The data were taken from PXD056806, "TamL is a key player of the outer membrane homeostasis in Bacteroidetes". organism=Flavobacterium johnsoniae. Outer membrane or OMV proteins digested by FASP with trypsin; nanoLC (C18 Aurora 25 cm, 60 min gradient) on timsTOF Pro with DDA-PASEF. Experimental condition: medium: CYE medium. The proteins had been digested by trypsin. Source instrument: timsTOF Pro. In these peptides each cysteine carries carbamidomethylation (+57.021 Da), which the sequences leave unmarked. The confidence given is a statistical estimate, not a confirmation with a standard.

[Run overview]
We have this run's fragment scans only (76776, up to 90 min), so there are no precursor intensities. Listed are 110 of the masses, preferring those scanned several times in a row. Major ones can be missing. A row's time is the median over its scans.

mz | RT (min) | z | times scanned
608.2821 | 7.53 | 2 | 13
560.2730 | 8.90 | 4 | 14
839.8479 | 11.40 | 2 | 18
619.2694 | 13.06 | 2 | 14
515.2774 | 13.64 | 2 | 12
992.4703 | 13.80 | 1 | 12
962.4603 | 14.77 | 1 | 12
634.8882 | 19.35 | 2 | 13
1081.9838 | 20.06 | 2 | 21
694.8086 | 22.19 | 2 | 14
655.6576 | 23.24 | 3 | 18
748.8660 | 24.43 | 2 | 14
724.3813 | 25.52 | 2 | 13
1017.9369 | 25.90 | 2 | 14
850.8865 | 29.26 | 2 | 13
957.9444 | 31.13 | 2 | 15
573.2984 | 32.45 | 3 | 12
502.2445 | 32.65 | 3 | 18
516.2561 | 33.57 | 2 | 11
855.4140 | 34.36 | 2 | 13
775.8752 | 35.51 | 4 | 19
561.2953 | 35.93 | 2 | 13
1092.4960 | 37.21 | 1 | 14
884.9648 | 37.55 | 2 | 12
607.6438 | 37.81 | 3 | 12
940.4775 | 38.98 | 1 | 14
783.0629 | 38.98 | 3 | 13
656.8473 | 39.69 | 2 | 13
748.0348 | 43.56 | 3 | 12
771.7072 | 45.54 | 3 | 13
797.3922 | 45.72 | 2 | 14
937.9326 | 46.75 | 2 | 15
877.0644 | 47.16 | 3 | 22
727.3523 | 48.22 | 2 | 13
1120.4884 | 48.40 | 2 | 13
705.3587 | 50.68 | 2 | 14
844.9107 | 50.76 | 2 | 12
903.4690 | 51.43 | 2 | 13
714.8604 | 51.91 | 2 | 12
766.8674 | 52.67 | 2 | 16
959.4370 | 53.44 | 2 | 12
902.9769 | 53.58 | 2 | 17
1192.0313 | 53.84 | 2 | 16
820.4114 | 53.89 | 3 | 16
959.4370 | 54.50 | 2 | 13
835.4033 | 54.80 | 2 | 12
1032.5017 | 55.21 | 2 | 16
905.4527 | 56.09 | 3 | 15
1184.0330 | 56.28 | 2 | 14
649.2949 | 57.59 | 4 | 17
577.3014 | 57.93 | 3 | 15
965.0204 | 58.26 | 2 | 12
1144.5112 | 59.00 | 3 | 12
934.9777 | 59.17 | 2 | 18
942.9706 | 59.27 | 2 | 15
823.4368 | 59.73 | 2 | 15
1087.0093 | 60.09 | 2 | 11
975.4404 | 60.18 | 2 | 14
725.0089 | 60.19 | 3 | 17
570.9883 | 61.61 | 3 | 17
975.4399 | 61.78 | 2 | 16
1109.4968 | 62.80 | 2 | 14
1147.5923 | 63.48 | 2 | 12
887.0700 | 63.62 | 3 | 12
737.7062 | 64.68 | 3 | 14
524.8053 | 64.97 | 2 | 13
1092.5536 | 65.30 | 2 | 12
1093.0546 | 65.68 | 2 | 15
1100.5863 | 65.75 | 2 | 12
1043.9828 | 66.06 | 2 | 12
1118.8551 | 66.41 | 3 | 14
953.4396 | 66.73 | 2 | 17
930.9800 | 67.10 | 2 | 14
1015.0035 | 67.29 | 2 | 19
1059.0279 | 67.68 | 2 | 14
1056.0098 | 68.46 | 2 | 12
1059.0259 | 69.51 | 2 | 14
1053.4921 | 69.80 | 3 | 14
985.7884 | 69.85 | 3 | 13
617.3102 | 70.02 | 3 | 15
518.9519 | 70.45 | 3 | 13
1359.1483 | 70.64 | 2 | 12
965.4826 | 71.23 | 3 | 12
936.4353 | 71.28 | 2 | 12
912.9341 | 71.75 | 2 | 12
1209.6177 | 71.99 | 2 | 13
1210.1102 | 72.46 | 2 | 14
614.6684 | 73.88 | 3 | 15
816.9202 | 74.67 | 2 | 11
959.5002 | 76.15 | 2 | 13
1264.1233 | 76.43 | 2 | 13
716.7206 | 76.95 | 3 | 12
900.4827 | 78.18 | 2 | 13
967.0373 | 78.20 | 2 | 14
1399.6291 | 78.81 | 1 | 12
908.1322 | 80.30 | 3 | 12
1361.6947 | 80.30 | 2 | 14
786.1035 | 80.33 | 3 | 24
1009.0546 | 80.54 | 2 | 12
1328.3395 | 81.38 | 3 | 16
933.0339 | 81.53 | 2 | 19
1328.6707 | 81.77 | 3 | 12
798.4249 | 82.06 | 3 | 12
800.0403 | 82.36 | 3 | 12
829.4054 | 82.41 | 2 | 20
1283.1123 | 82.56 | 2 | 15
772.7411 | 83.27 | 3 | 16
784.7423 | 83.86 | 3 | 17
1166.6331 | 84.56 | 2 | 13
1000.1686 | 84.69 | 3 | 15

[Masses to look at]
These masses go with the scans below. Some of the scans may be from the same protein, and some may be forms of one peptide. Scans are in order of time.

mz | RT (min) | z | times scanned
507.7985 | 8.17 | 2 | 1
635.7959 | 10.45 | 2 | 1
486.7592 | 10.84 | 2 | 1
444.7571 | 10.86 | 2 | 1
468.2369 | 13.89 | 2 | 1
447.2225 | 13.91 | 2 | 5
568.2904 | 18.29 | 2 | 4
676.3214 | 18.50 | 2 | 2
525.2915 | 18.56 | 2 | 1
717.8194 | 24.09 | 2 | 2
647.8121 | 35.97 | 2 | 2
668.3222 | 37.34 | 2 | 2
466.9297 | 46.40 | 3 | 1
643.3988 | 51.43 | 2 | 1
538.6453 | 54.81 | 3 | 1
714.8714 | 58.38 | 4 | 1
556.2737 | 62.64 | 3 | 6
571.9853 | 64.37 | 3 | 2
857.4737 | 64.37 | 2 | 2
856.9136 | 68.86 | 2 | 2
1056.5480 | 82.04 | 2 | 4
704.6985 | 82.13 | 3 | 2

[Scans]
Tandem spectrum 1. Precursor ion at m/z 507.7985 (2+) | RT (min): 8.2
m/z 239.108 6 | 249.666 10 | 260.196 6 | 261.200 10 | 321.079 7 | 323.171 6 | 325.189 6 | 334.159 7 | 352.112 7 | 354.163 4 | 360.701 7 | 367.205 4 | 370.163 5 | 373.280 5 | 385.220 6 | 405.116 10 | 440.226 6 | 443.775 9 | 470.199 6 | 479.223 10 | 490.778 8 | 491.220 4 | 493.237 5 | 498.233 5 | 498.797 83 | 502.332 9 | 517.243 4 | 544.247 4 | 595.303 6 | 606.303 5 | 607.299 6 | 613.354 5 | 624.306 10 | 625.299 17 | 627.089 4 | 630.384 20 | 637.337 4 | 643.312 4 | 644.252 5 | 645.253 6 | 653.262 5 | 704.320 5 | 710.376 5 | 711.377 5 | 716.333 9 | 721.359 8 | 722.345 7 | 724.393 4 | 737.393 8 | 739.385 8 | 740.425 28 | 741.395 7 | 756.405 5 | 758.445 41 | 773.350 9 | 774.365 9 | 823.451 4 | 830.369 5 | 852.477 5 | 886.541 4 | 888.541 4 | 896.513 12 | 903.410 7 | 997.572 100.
Suggested sequence: QKQQEIIK
Certainty: 0.99
Explained peaks: y2 = 260.196; b3-H2O = 367.205; y3 = 373.280; b3 = 385.220; y7++ = 443.775; parent-H2O++ = 498.797; y4 = 502.332; y5-NH3 = 613.354; b5-H2O = 624.306; b5-NH3 = 625.299; y5 = 630.384; b6-H2O = 737.393; y6-H2O = 740.425; y6 = 758.445; y7 = 886.541

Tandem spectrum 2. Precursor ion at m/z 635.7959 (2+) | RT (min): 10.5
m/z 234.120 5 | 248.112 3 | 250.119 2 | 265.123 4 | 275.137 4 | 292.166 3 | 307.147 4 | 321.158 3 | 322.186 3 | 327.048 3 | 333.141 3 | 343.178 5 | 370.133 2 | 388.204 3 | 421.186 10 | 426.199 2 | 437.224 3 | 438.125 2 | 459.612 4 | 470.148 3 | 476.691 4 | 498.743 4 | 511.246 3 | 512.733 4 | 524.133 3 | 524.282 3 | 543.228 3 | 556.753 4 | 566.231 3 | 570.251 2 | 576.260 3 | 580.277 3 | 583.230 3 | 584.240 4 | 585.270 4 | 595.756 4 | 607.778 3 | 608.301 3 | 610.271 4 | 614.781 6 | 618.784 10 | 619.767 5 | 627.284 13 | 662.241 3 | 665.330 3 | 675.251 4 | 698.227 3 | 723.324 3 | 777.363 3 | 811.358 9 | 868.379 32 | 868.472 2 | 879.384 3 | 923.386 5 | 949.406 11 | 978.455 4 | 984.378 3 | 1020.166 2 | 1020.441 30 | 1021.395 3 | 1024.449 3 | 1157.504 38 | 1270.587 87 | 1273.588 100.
Suggested sequence: IHAGDNEINCK
Certainty: 0.99
Explained peaks: y2 = 307.147; b3 = 322.186; y3 = 421.186; y10-H2O++ = 570.251; parent-NH3++ = 627.284; y6 = 777.363; y8 = 949.406; y9 = 1020.441; y10 = 1157.504; parent = 1270.587

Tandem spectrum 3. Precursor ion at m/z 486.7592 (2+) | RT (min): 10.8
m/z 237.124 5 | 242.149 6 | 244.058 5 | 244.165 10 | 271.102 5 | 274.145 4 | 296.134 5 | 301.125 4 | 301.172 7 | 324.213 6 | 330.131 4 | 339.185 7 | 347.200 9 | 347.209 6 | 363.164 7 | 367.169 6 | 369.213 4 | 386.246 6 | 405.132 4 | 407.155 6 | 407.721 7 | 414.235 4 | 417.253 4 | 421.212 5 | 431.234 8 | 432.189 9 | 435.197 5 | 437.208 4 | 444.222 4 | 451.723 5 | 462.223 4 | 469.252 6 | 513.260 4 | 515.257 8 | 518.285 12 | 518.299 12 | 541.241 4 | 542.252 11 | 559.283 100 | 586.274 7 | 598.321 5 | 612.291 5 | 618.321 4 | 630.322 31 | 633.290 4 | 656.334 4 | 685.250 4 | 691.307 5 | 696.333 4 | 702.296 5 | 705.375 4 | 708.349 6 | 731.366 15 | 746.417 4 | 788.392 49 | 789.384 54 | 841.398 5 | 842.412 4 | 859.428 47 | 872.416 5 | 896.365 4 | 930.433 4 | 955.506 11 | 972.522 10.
Suggested sequence: IAGTAPDATR
Certainty: 0.99
Explained peaks: b3 = 242.149; y3 = 347.200; b5 = 414.235; y9-H2O++ = 421.212; y4-H2O = 444.222; y4 = 462.223; y5-NH3 = 542.252; y5 = 559.283; y6 = 630.322; y7 = 731.366; y8 = 788.392; y9-NH3 = 842.412; y9 = 859.428

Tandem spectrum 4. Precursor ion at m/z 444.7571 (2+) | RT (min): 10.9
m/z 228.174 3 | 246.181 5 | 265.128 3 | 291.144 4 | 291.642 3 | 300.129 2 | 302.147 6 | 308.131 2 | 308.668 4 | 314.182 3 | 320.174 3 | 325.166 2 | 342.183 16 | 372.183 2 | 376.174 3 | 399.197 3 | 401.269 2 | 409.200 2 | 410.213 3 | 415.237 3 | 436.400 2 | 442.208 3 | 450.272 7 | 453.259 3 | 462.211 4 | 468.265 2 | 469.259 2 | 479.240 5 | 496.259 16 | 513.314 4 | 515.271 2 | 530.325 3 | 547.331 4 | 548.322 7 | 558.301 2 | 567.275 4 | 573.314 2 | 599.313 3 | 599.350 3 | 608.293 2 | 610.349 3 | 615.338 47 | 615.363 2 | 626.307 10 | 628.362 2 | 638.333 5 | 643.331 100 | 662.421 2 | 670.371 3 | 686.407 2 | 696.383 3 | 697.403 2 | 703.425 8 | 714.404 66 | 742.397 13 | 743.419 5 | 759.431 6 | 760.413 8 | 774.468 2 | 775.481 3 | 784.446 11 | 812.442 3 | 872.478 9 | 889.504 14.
Suggested sequence: NARPGFVK
Certainty: 0.99
Explained peaks: y2 = 246.181; b3-NH3 = 325.166; b3 = 342.183; y4 = 450.272; a5 = 468.265; b5-NH3 = 479.240; b5 = 496.259; y5 = 547.331; a6 = 615.338; b6-NH3 = 626.307; b6 = 643.331; y6-NH3 = 686.407; y6 = 703.425; a7 = 714.404; b7 = 742.397; y7 = 774.468

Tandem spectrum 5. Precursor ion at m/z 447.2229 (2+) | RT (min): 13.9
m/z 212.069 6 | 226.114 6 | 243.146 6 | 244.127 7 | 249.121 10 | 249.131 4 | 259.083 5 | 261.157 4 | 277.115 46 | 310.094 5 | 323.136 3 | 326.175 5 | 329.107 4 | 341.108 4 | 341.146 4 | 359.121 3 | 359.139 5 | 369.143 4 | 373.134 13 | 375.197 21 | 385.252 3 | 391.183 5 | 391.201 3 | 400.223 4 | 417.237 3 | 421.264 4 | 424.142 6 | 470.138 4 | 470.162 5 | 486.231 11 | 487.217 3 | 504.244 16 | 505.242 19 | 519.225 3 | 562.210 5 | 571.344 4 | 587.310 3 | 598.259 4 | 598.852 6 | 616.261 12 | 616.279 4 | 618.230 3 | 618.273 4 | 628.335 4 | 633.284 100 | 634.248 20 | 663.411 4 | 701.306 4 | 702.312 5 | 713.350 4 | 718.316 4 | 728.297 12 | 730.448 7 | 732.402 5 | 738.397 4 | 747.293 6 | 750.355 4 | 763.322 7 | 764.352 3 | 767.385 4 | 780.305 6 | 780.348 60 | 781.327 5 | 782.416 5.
Suggested sequence: LFEENNK
Certainty: 0.99
Explained peaks: b2-H2O = 243.146; y2-NH3 = 244.127; internal FE-CO = 249.121; b2 = 261.157; internal FE = 277.115; internal EEN = 373.134; y3 = 375.197; y4-H2O = 486.231; y4-NH3 = 487.217; y4 = 504.244; b5-NH3 = 616.261; b5 = 633.284; y6-NH3 = 763.322; y6 = 780.348

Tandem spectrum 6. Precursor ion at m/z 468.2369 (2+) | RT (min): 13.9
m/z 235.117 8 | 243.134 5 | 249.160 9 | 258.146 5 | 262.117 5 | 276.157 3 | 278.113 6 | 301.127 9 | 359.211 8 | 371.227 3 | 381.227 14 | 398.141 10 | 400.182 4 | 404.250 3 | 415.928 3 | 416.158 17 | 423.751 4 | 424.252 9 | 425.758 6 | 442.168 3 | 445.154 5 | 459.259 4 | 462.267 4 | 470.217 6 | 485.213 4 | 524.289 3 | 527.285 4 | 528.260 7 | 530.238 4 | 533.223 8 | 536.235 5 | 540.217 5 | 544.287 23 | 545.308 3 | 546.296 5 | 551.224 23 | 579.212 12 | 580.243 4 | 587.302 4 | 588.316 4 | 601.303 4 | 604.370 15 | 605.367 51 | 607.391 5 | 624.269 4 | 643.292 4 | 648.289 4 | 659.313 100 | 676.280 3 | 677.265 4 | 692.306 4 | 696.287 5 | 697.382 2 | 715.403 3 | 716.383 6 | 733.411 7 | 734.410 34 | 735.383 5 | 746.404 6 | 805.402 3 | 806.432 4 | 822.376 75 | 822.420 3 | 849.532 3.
Suggested sequence: LYDYHPK
Certainty: 0.99
Explained peaks: a2 = 249.160; y3 = 381.227; internal DYH = 416.158; y4 = 544.287; y5 = 659.313; b5 = 692.306; y6 = 822.376

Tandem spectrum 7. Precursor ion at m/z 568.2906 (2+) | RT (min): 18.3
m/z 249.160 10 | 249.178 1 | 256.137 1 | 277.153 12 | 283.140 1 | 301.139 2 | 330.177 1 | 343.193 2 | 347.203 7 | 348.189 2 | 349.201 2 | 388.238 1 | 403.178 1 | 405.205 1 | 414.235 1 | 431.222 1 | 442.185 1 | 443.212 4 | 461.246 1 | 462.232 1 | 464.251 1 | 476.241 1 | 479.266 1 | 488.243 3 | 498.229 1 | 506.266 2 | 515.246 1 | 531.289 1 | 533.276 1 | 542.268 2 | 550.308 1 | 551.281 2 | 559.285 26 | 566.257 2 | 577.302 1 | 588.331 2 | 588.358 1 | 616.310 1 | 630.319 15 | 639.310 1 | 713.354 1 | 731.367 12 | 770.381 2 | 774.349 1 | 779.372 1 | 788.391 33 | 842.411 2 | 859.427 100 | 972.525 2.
Against scan 3, this peptide measures about 163.06 Da heavier. Shared peaks include scan 3's y3, y4, y5, y6, y7, y8 and y9. Moved by the same mass: scan 3's b3 to 405.205 (b4 here), b5 to 577.302 (b6 here).
Suggested sequence: YIAGTAPDATR
Certainty: 0.99
Explained peaks: a2 = 249.160; b2 = 277.153; b3-H2O = 330.177; y3 = 347.203; b3 = 348.189; b4 = 405.205; y4 = 462.232; b5-H2O = 488.243; b5 = 506.266; y5 = 559.285; b6 = 577.302; y6 = 630.319; y7-H2O = 713.354; y7 = 731.367; y8-H2O = 770.381; y8 = 788.391; b9-H2O = 842.411; y9 = 859.427; y10 = 972.525

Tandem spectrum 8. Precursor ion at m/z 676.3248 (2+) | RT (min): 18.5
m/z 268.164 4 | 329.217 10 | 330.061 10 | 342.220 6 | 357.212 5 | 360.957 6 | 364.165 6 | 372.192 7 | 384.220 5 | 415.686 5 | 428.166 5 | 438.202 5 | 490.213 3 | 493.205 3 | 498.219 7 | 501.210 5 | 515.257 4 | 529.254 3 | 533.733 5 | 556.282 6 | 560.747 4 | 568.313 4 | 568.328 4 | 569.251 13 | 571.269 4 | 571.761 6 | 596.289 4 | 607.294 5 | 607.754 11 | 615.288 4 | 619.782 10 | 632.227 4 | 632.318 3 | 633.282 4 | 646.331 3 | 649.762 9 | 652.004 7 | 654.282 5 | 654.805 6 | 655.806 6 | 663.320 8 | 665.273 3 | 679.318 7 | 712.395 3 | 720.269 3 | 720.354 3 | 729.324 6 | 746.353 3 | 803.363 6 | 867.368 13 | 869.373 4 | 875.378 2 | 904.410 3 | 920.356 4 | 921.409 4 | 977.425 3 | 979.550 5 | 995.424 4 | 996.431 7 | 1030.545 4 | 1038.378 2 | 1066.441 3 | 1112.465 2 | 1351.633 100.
Suggested sequence: LTAAQM[+15.9949]GGLECGK
Certainty: 0.99
Explained peaks: b3-H2O = 268.164; a4 = 329.217; b4 = 357.212; y3 = 364.165; y4 = 493.205; y9++ = 498.219; y10++ = 533.733; y11-NH3++ = 560.747; y11++ = 569.251; b6-NH3 = 615.288; y12++ = 619.782; b6 = 632.318; y6 = 663.320; b8-NH3 = 729.324; b8 = 746.353; y8 = 867.368; y9-H2O = 977.425; y9 = 995.424; parent = 1351.633

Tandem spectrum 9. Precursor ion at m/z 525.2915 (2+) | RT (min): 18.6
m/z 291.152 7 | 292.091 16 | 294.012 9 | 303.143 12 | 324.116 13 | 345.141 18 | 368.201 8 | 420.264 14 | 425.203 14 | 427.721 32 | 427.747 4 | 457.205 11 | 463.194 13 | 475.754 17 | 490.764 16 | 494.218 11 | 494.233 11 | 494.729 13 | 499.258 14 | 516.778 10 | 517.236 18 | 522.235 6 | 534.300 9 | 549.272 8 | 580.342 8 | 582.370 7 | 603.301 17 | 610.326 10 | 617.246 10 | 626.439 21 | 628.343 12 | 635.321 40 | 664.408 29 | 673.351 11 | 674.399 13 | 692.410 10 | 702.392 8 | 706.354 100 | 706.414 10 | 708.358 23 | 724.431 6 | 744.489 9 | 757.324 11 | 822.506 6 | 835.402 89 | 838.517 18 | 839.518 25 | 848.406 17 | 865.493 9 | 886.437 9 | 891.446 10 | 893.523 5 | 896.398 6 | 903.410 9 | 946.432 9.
Suggested sequence: unknown
Part of the spectrum fits: NTEAIMTDR (2+, m/z 525.75): b3 = 345.141; y4 = 522.235; y5 = 635.321; y6 = 706.354; y7 = 835.402

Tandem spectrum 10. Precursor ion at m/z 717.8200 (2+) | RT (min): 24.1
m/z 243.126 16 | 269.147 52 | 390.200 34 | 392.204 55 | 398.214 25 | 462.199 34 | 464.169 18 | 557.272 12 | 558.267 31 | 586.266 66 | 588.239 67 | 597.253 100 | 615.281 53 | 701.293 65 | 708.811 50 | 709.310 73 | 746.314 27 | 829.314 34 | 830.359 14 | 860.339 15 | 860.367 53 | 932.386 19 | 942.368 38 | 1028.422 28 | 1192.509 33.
Suggested sequence: ELFNANCAACHK
Certainty: 0.90
Explained peaks: b3 = 390.200; b5-H2O = 557.272; y5 = 586.266; y10-NH3++ = 588.239; parent-H2O++ = 708.811; parent-NH3++ = 709.310; y6 = 746.314; y7 = 860.339; y9-NH3 = 1028.422; y10 = 1192.509

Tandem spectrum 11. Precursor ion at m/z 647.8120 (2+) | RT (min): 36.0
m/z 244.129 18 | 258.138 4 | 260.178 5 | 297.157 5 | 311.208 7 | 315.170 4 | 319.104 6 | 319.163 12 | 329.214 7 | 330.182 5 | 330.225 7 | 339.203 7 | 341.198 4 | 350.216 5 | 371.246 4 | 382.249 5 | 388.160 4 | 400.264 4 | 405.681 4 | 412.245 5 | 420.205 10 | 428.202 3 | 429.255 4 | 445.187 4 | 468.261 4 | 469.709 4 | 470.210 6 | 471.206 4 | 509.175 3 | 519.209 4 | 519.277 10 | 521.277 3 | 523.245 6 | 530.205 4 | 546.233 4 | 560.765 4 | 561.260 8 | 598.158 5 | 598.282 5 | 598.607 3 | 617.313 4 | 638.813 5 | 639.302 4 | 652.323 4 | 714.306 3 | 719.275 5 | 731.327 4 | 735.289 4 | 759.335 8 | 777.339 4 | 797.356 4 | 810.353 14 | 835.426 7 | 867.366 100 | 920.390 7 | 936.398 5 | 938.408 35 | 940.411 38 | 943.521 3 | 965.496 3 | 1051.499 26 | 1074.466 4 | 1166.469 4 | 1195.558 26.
Suggested sequence: VGSIAGCMVTDGK
Certainty: 0.99
Explained peaks: b3 = 244.129; y3 = 319.163; b4-H2O = 339.203; y7++ = 405.681; y4 = 420.205; y9++ = 469.709; y5 = 519.277; y11-H2O++ = 560.765; y11-NH3++ = 561.260; y12++ = 598.282; parent-H2O++ = 638.813; parent-NH3++ = 639.302; y7 = 810.353; y8 = 867.366; y9-H2O = 920.390; y9 = 938.408; y10 = 1051.499; y12 = 1195.558

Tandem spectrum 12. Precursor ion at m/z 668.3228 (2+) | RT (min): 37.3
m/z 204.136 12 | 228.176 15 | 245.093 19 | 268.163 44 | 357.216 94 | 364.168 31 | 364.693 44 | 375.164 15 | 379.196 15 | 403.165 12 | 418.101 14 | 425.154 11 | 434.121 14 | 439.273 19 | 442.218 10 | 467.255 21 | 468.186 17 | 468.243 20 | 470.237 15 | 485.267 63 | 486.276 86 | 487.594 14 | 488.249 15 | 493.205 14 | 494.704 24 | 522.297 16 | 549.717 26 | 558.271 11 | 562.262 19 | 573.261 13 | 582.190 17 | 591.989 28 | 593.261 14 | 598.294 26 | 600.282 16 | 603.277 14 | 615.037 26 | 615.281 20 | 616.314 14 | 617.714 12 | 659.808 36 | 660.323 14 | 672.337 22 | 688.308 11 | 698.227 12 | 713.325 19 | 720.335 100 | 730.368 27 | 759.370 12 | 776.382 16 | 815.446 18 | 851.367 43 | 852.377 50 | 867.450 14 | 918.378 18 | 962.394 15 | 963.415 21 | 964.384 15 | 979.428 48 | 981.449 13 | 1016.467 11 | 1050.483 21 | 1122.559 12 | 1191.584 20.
Against scan 8, this peptide measures about 16.00 Da lighter. The peaks in common include that scan's b4, y3 and y4. Shifted by that mass: that scan's b6 to 616.314, y8 to 851.367, y9 to 979.428.
Suggested sequence: LTAAQMGGLECGK
Certainty: 0.99
Explained peaks: y2 = 204.136; b3-H2O = 268.163; b4 = 357.216; y3 = 364.168; internal LEC = 403.165; b5-H2O = 467.255; b5-NH3 = 468.243; b5 = 485.267; y4 = 493.205; b6-H2O = 598.294; y12-NH3++ = 603.277; b6 = 616.314; parent-NH3++ = 659.808; b8-NH3 = 713.325; y7 = 720.335; b8 = 730.368; y8 = 851.367; y9-NH3 = 962.394; y9 = 979.428; y10 = 1050.483

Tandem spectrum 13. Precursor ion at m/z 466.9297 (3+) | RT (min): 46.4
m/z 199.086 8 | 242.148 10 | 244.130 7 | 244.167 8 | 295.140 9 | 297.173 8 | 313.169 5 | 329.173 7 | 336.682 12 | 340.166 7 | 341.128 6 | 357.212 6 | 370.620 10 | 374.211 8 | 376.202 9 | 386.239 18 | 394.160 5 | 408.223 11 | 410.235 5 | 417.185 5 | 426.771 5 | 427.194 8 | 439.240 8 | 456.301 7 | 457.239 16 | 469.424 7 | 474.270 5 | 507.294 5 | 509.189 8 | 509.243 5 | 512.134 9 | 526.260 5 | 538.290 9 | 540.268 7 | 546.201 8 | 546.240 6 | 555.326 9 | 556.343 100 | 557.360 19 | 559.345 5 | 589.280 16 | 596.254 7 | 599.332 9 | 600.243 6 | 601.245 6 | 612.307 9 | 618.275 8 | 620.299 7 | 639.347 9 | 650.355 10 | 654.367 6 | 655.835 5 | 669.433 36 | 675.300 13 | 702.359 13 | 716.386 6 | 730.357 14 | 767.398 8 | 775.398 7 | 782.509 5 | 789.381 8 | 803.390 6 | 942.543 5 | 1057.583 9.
Suggested sequence: VNKDCIIGLAAPK
Certainty: 0.99
Explained peaks: internal GLA = 242.148; y2 = 244.167; y4 = 386.239; b4 = 457.239; y6 = 556.343; b5-NH3 = 600.243; y12++ = 650.355; y7 = 669.433; a6 = 702.359; b6 = 730.357; y8 = 782.509; y9 = 942.543; y10 = 1057.583

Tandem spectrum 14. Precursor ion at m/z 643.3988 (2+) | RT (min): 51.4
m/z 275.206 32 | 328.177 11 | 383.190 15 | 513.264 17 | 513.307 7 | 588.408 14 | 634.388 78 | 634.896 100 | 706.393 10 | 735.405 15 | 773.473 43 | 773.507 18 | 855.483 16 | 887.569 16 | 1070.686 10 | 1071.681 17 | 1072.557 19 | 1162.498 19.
Suggested sequence: QSALLNASILKK
Certainty: 0.80
Explained peaks: y2 = 275.206; b4-NH3 = 383.190; b5 = 513.307; y5 = 588.408; parent-H2O++ = 634.388; y7 = 773.473; y10 = 1070.686

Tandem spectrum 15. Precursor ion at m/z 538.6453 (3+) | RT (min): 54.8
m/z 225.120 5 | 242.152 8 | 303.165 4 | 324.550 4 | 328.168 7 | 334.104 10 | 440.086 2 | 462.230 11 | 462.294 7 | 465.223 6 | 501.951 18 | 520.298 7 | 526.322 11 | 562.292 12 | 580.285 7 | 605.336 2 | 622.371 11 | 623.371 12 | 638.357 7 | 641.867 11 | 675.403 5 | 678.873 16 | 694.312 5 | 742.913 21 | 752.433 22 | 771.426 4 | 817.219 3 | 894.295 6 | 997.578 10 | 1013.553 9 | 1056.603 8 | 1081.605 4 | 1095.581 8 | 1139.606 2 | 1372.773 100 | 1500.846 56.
Suggested sequence: IQEGIRLENVTLTK
Certainty: 0.90
Explained peaks: b2-NH3 = 225.120; b2 = 242.152; y4 = 462.294; y11++ = 622.371; y6 = 675.403; y9-NH3 = 1056.603; y12 = 1372.773; y13 = 1500.846

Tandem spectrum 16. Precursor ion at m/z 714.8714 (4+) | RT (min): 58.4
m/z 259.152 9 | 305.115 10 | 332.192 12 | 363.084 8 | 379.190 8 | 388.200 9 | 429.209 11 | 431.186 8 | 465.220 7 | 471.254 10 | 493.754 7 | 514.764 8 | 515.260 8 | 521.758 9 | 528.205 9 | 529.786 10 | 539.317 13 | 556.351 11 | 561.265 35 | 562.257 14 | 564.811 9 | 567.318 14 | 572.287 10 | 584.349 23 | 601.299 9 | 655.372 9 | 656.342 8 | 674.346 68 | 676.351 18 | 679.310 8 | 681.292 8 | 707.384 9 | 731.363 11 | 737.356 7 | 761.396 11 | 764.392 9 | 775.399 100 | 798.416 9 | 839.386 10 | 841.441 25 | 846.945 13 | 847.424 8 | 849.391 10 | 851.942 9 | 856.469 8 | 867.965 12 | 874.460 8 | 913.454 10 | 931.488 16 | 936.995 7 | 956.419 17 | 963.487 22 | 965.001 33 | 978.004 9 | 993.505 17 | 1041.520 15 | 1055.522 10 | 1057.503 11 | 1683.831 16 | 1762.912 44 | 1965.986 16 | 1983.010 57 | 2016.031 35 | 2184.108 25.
Suggested sequence: KENVIAGESGGITQHIGAYGVTLDNGQK
Certainty: 0.99
Explained peaks: y3 = 332.192; y7-H2O++ = 379.190; y7++ = 388.200; y4-NH3 = 429.209; b4 = 471.254; b11++ = 521.758; y5 = 561.265; b5-NH3 = 567.318; b5 = 584.349; b6 = 655.372; y6-H2O = 656.342; y6 = 674.346; b15++ = 761.396; y7 = 775.399; b8 = 841.441; y8-H2O = 856.469; y8 = 874.460; y9 = 931.488; b19++ = 963.487; y19++ = 965.001; b21++ = 1041.520; y16-H2O = 1683.831; b18 = 1762.912; b20-NH3 = 1965.986; b20 = 1983.010; y20 = 2016.031; y22-H2O = 2184.108

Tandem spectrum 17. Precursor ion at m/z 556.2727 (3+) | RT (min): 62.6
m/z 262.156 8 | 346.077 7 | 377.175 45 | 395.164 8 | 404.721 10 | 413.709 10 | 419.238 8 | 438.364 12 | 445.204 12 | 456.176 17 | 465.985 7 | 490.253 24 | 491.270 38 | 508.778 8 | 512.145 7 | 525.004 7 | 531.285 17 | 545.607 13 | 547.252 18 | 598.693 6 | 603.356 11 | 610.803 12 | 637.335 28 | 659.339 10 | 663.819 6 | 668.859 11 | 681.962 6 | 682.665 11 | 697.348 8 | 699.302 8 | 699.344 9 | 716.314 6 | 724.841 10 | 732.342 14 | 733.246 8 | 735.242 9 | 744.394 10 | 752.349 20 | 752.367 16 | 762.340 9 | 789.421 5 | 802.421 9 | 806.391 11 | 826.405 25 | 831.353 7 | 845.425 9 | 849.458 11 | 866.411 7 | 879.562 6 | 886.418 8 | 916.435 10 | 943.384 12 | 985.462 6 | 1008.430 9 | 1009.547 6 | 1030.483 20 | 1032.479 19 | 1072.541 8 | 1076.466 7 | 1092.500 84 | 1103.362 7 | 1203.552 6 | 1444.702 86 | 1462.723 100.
Suggested sequence: GFELKPENDFLDSR
Certainty: 0.99
Explained peaks: y2 = 262.156; y3 = 377.175; internal PEND = 456.176; y4 = 490.253; y10++ = 610.803; y5 = 637.335; y6 = 752.349; y7 = 866.411; b9 = 1030.483; y9 = 1092.500; y10-NH3 = 1203.552; y12-H2O = 1444.702; y12 = 1462.723

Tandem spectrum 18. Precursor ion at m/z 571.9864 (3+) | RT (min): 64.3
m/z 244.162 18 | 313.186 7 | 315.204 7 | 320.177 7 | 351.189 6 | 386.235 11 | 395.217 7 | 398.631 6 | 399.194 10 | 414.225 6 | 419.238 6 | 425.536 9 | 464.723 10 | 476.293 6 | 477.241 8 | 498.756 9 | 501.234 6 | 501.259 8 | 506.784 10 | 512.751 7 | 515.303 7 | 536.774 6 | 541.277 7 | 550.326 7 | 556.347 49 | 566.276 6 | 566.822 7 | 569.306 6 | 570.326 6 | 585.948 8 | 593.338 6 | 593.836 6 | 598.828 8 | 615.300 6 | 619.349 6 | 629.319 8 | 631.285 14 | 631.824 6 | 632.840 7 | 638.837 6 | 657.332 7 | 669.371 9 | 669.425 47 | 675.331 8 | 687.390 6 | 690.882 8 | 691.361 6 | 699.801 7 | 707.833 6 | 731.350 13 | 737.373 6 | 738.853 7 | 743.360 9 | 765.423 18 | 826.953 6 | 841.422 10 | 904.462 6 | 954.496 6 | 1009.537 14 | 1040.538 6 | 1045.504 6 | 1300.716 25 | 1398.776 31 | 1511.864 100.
Relative to scan 13, the neutral mass is about 315.17 Da heavier. Shared peaks include that scan's y2, y4, y6 and y7. Shifted by that mass: scan 13's b6 to 1045.504 (b9 here).
Suggested sequence: AMLVNKDCIIGLAAPK
Certainty: 0.99
Explained peaks: y2 = 244.162; internal GLAA = 313.186; y3 = 315.204; y4 = 386.235; y6 = 556.347; y11++ = 593.338; y11++ isotope = 593.836; y7 = 669.425; y13-H2O++ = 690.882; b13-H2O++ = 691.361; y10-NH3 = 1040.538; b9 = 1045.504; y13 = 1398.776; y14 = 1511.864

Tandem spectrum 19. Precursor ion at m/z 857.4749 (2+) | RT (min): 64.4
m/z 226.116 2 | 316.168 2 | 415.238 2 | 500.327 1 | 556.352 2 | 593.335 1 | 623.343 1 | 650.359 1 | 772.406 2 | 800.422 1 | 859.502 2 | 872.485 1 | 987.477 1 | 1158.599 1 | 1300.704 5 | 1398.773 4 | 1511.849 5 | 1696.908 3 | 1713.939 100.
The same neutral mass as scan 18, in a different charge state and at about the same time. Recurring here: scan 18's y6, y11++, y13 and y14.
Suggested sequence: AMLVNKDCIIGLAAPK
Certainty: 0.90
Explained peaks: b3 = 316.168; b4 = 415.238; y6 = 556.352; y11++ = 593.335; y12++ = 650.359; b7 = 772.406; b10 = 1158.599; y13 = 1398.773; y14 = 1511.849; parent = 1713.939

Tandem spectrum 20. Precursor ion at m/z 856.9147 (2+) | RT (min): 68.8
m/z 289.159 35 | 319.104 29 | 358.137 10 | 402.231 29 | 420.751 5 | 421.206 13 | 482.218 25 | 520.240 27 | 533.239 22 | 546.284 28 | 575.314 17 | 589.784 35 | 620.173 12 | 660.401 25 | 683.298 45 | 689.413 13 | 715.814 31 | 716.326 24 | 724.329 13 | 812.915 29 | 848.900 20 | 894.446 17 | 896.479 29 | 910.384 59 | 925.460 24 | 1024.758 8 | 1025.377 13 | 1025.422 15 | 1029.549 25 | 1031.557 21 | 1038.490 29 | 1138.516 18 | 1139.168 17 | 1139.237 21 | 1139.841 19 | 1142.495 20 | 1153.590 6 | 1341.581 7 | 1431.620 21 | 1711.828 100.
Suggested sequence: GIIYQIDFETEDNR
Certainty: 0.90
Explained peaks: y2 = 289.159; y4 = 533.239; b5 = 575.314; y7 = 910.384; y8 = 1025.422; y9 = 1138.516

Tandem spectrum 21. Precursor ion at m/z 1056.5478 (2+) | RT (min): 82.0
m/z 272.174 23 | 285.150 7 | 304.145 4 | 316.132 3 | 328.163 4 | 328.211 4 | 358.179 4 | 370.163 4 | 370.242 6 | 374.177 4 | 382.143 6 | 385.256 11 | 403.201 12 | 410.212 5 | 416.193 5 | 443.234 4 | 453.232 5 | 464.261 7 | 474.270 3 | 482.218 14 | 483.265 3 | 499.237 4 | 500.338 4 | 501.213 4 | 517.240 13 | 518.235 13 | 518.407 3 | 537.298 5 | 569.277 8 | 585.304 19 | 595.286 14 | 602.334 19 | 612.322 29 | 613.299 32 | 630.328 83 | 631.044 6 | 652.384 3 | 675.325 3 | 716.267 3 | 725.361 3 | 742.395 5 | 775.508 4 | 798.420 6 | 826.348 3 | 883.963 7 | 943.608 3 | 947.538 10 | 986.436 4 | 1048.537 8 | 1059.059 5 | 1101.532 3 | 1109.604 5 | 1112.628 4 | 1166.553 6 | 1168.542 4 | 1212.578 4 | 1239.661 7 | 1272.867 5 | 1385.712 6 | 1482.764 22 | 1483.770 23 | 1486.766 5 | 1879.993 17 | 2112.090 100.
Suggested sequence: TMLGNIPFEYGDYLIIPR
Certainty: 0.99
Explained peaks: y2 = 272.174; y3 = 385.256; b4 = 403.201; internal MLGN = 416.193; b5-H2O = 499.237; b5 = 517.240; a6 = 602.334; b6-H2O = 612.322; b6-NH3 = 613.299; b6 = 630.328; y13++ = 798.420; y15++ = 883.963; y9 = 1109.604; b10 = 1166.553; y11 = 1385.712; y12 = 1482.764; y12 isotope = 1483.770; y16 = 1879.993; parent = 2112.090

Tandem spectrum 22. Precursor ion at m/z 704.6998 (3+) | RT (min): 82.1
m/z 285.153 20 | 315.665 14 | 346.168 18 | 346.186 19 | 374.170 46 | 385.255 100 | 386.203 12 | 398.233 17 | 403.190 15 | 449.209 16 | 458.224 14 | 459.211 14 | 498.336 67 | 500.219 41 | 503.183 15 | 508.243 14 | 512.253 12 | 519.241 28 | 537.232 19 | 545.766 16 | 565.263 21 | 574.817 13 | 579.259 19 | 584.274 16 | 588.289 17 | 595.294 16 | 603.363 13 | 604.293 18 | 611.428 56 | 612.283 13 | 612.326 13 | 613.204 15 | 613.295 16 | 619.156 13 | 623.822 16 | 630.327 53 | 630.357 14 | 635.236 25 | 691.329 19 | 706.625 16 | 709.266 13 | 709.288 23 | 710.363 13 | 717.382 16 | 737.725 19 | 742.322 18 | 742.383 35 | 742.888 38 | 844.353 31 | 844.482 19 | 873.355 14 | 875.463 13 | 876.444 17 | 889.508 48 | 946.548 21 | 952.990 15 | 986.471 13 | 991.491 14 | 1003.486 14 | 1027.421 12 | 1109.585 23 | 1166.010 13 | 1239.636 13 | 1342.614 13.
The same neutral mass as scan 21, at another charge and at about the same time. The peaks in common include that scan's b6, y3 and y9.
Suggested sequence: TMLGNIPFEYGDYLIIPR
Certainty: 0.90
Explained peaks: internal LGN = 285.153; b3 = 346.186; internal PFE = 374.170; y3 = 385.255; y4 = 498.336; b5-NH3 = 500.219; internal PFEY = 537.232; y5 = 611.428; b6-H2O = 612.326; b6-NH3 = 613.295; b6 = 630.327; b7-NH3 = 710.363; y15-NH3++ = 875.463; y7 = 889.508; y8 = 946.548; b9-NH3 = 986.471; b9 = 1003.486; y9 = 1109.585

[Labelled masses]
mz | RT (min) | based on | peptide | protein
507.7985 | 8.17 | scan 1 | QKQQEIIK | infB
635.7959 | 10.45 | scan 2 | IHAGDNEINCK | Quinol:cytochrome c oxidoreductase pentaheme cytochrome subunit (A0A1M6RBX4)
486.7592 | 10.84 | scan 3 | IAGTAPDATR | Succinate dehydrogenase / fumarate reductase cytochrome b subunit (A0A1M5S6T2)
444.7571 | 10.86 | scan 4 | NARPGFVK | infB
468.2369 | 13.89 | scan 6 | LYDYHPK | Homogentisate 1,2-dioxygenase (A5FM05)
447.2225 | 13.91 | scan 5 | LFEENNK | Quinol:cytochrome c oxidoreductase pentaheme cytochrome subunit (A0A1M6RBX4)
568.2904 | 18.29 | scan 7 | YIAGTAPDATR | Succinate dehydrogenase / fumarate reductase cytochrome b subunit (A0A1M5S6T2)
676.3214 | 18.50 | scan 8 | LTAAQM[+15.9949]GGLECGK | Quinol:cytochrome c oxidoreductase pentaheme cytochrome subunit (A0A1M6RBX4)
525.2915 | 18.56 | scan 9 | unassigned | -
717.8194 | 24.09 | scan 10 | ELFNANCAACHK | Quinol:cytochrome c oxidoreductase pentaheme cytochrome subunit (A0A1M6RBX4)
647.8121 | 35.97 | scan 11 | VGSIAGCMVTDGK | infB
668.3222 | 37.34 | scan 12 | LTAAQMGGLECGK | Quinol:cytochrome c oxidoreductase pentaheme cytochrome subunit (A0A1M6RBX4)
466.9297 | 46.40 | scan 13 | VNKDCIIGLAAPK | Homogentisate 1,2-dioxygenase (A5FM05)
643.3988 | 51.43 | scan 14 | QSALLNASILKK (uncertain) | Succinate dehydrogenase / fumarate reductase cytochrome b subunit (A0A1M5S6T2), if the peptide is right
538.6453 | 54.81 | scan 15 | IQEGIRLENVTLTK | Uncharacterized protein (A0A1M5TG64)
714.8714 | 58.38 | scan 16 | KENVIAGESGGITQHIGAYGVTLDNGQK | infB
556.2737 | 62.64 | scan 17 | GFELKPENDFLDSR | Homogentisate 1,2-dioxygenase (A5FM05)
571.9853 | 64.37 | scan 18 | AMLVNKDCIIGLAAPK | Homogentisate 1,2-dioxygenase (A5FM05)
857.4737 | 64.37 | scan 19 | AMLVNKDCIIGLAAPK | Homogentisate 1,2-dioxygenase (A5FM05)
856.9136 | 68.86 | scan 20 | GIIYQIDFETEDNR | Homogentisate 1,2-dioxygenase (A5FM05)
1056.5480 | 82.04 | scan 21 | TMLGNIPFEYGDYLIIPR | Homogentisate 1,2-dioxygenase (A5FM05)
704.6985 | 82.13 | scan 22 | TMLGNIPFEYGDYLIIPR | Homogentisate 1,2-dioxygenase (A5FM05)

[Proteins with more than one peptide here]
- Scans 1, 4, 11 and 16: 4 peptides of Translation initiation factor IF-2 (infB, A5FJF9). These scans cover residues 97-104, 303-310, 478-505 and 875-887 of its 956 residues.
- Scans 2, 5, 8, 10 and 12: 4 peptides of Quinol:cytochrome c oxidoreductase pentaheme cytochrome subunit (SAMN05444388_101281, A0A1M6RBX4). These scans cover residues 58-69, 112-118, 264-274 and 429-441 of its 444 residues.
- Scans 3 and 7: 2 peptides of Succinate dehydrogenase / fumarate reductase cytochrome b subunit (SAMN05444388_109142, A0A1M5S6T2). These scans cover residues 135-145 of its 221 residues. Scan 14 may belong here too.
- Scans 6, 13, 17, 18, 19, 20, 21 and 22: 6 peptides of Homogentisate 1,2-dioxygenase (Fjoh_0728, A5FM05). These scans cover residues 78-91, 93-108, 136-167 and 286-292 of its 385 residues.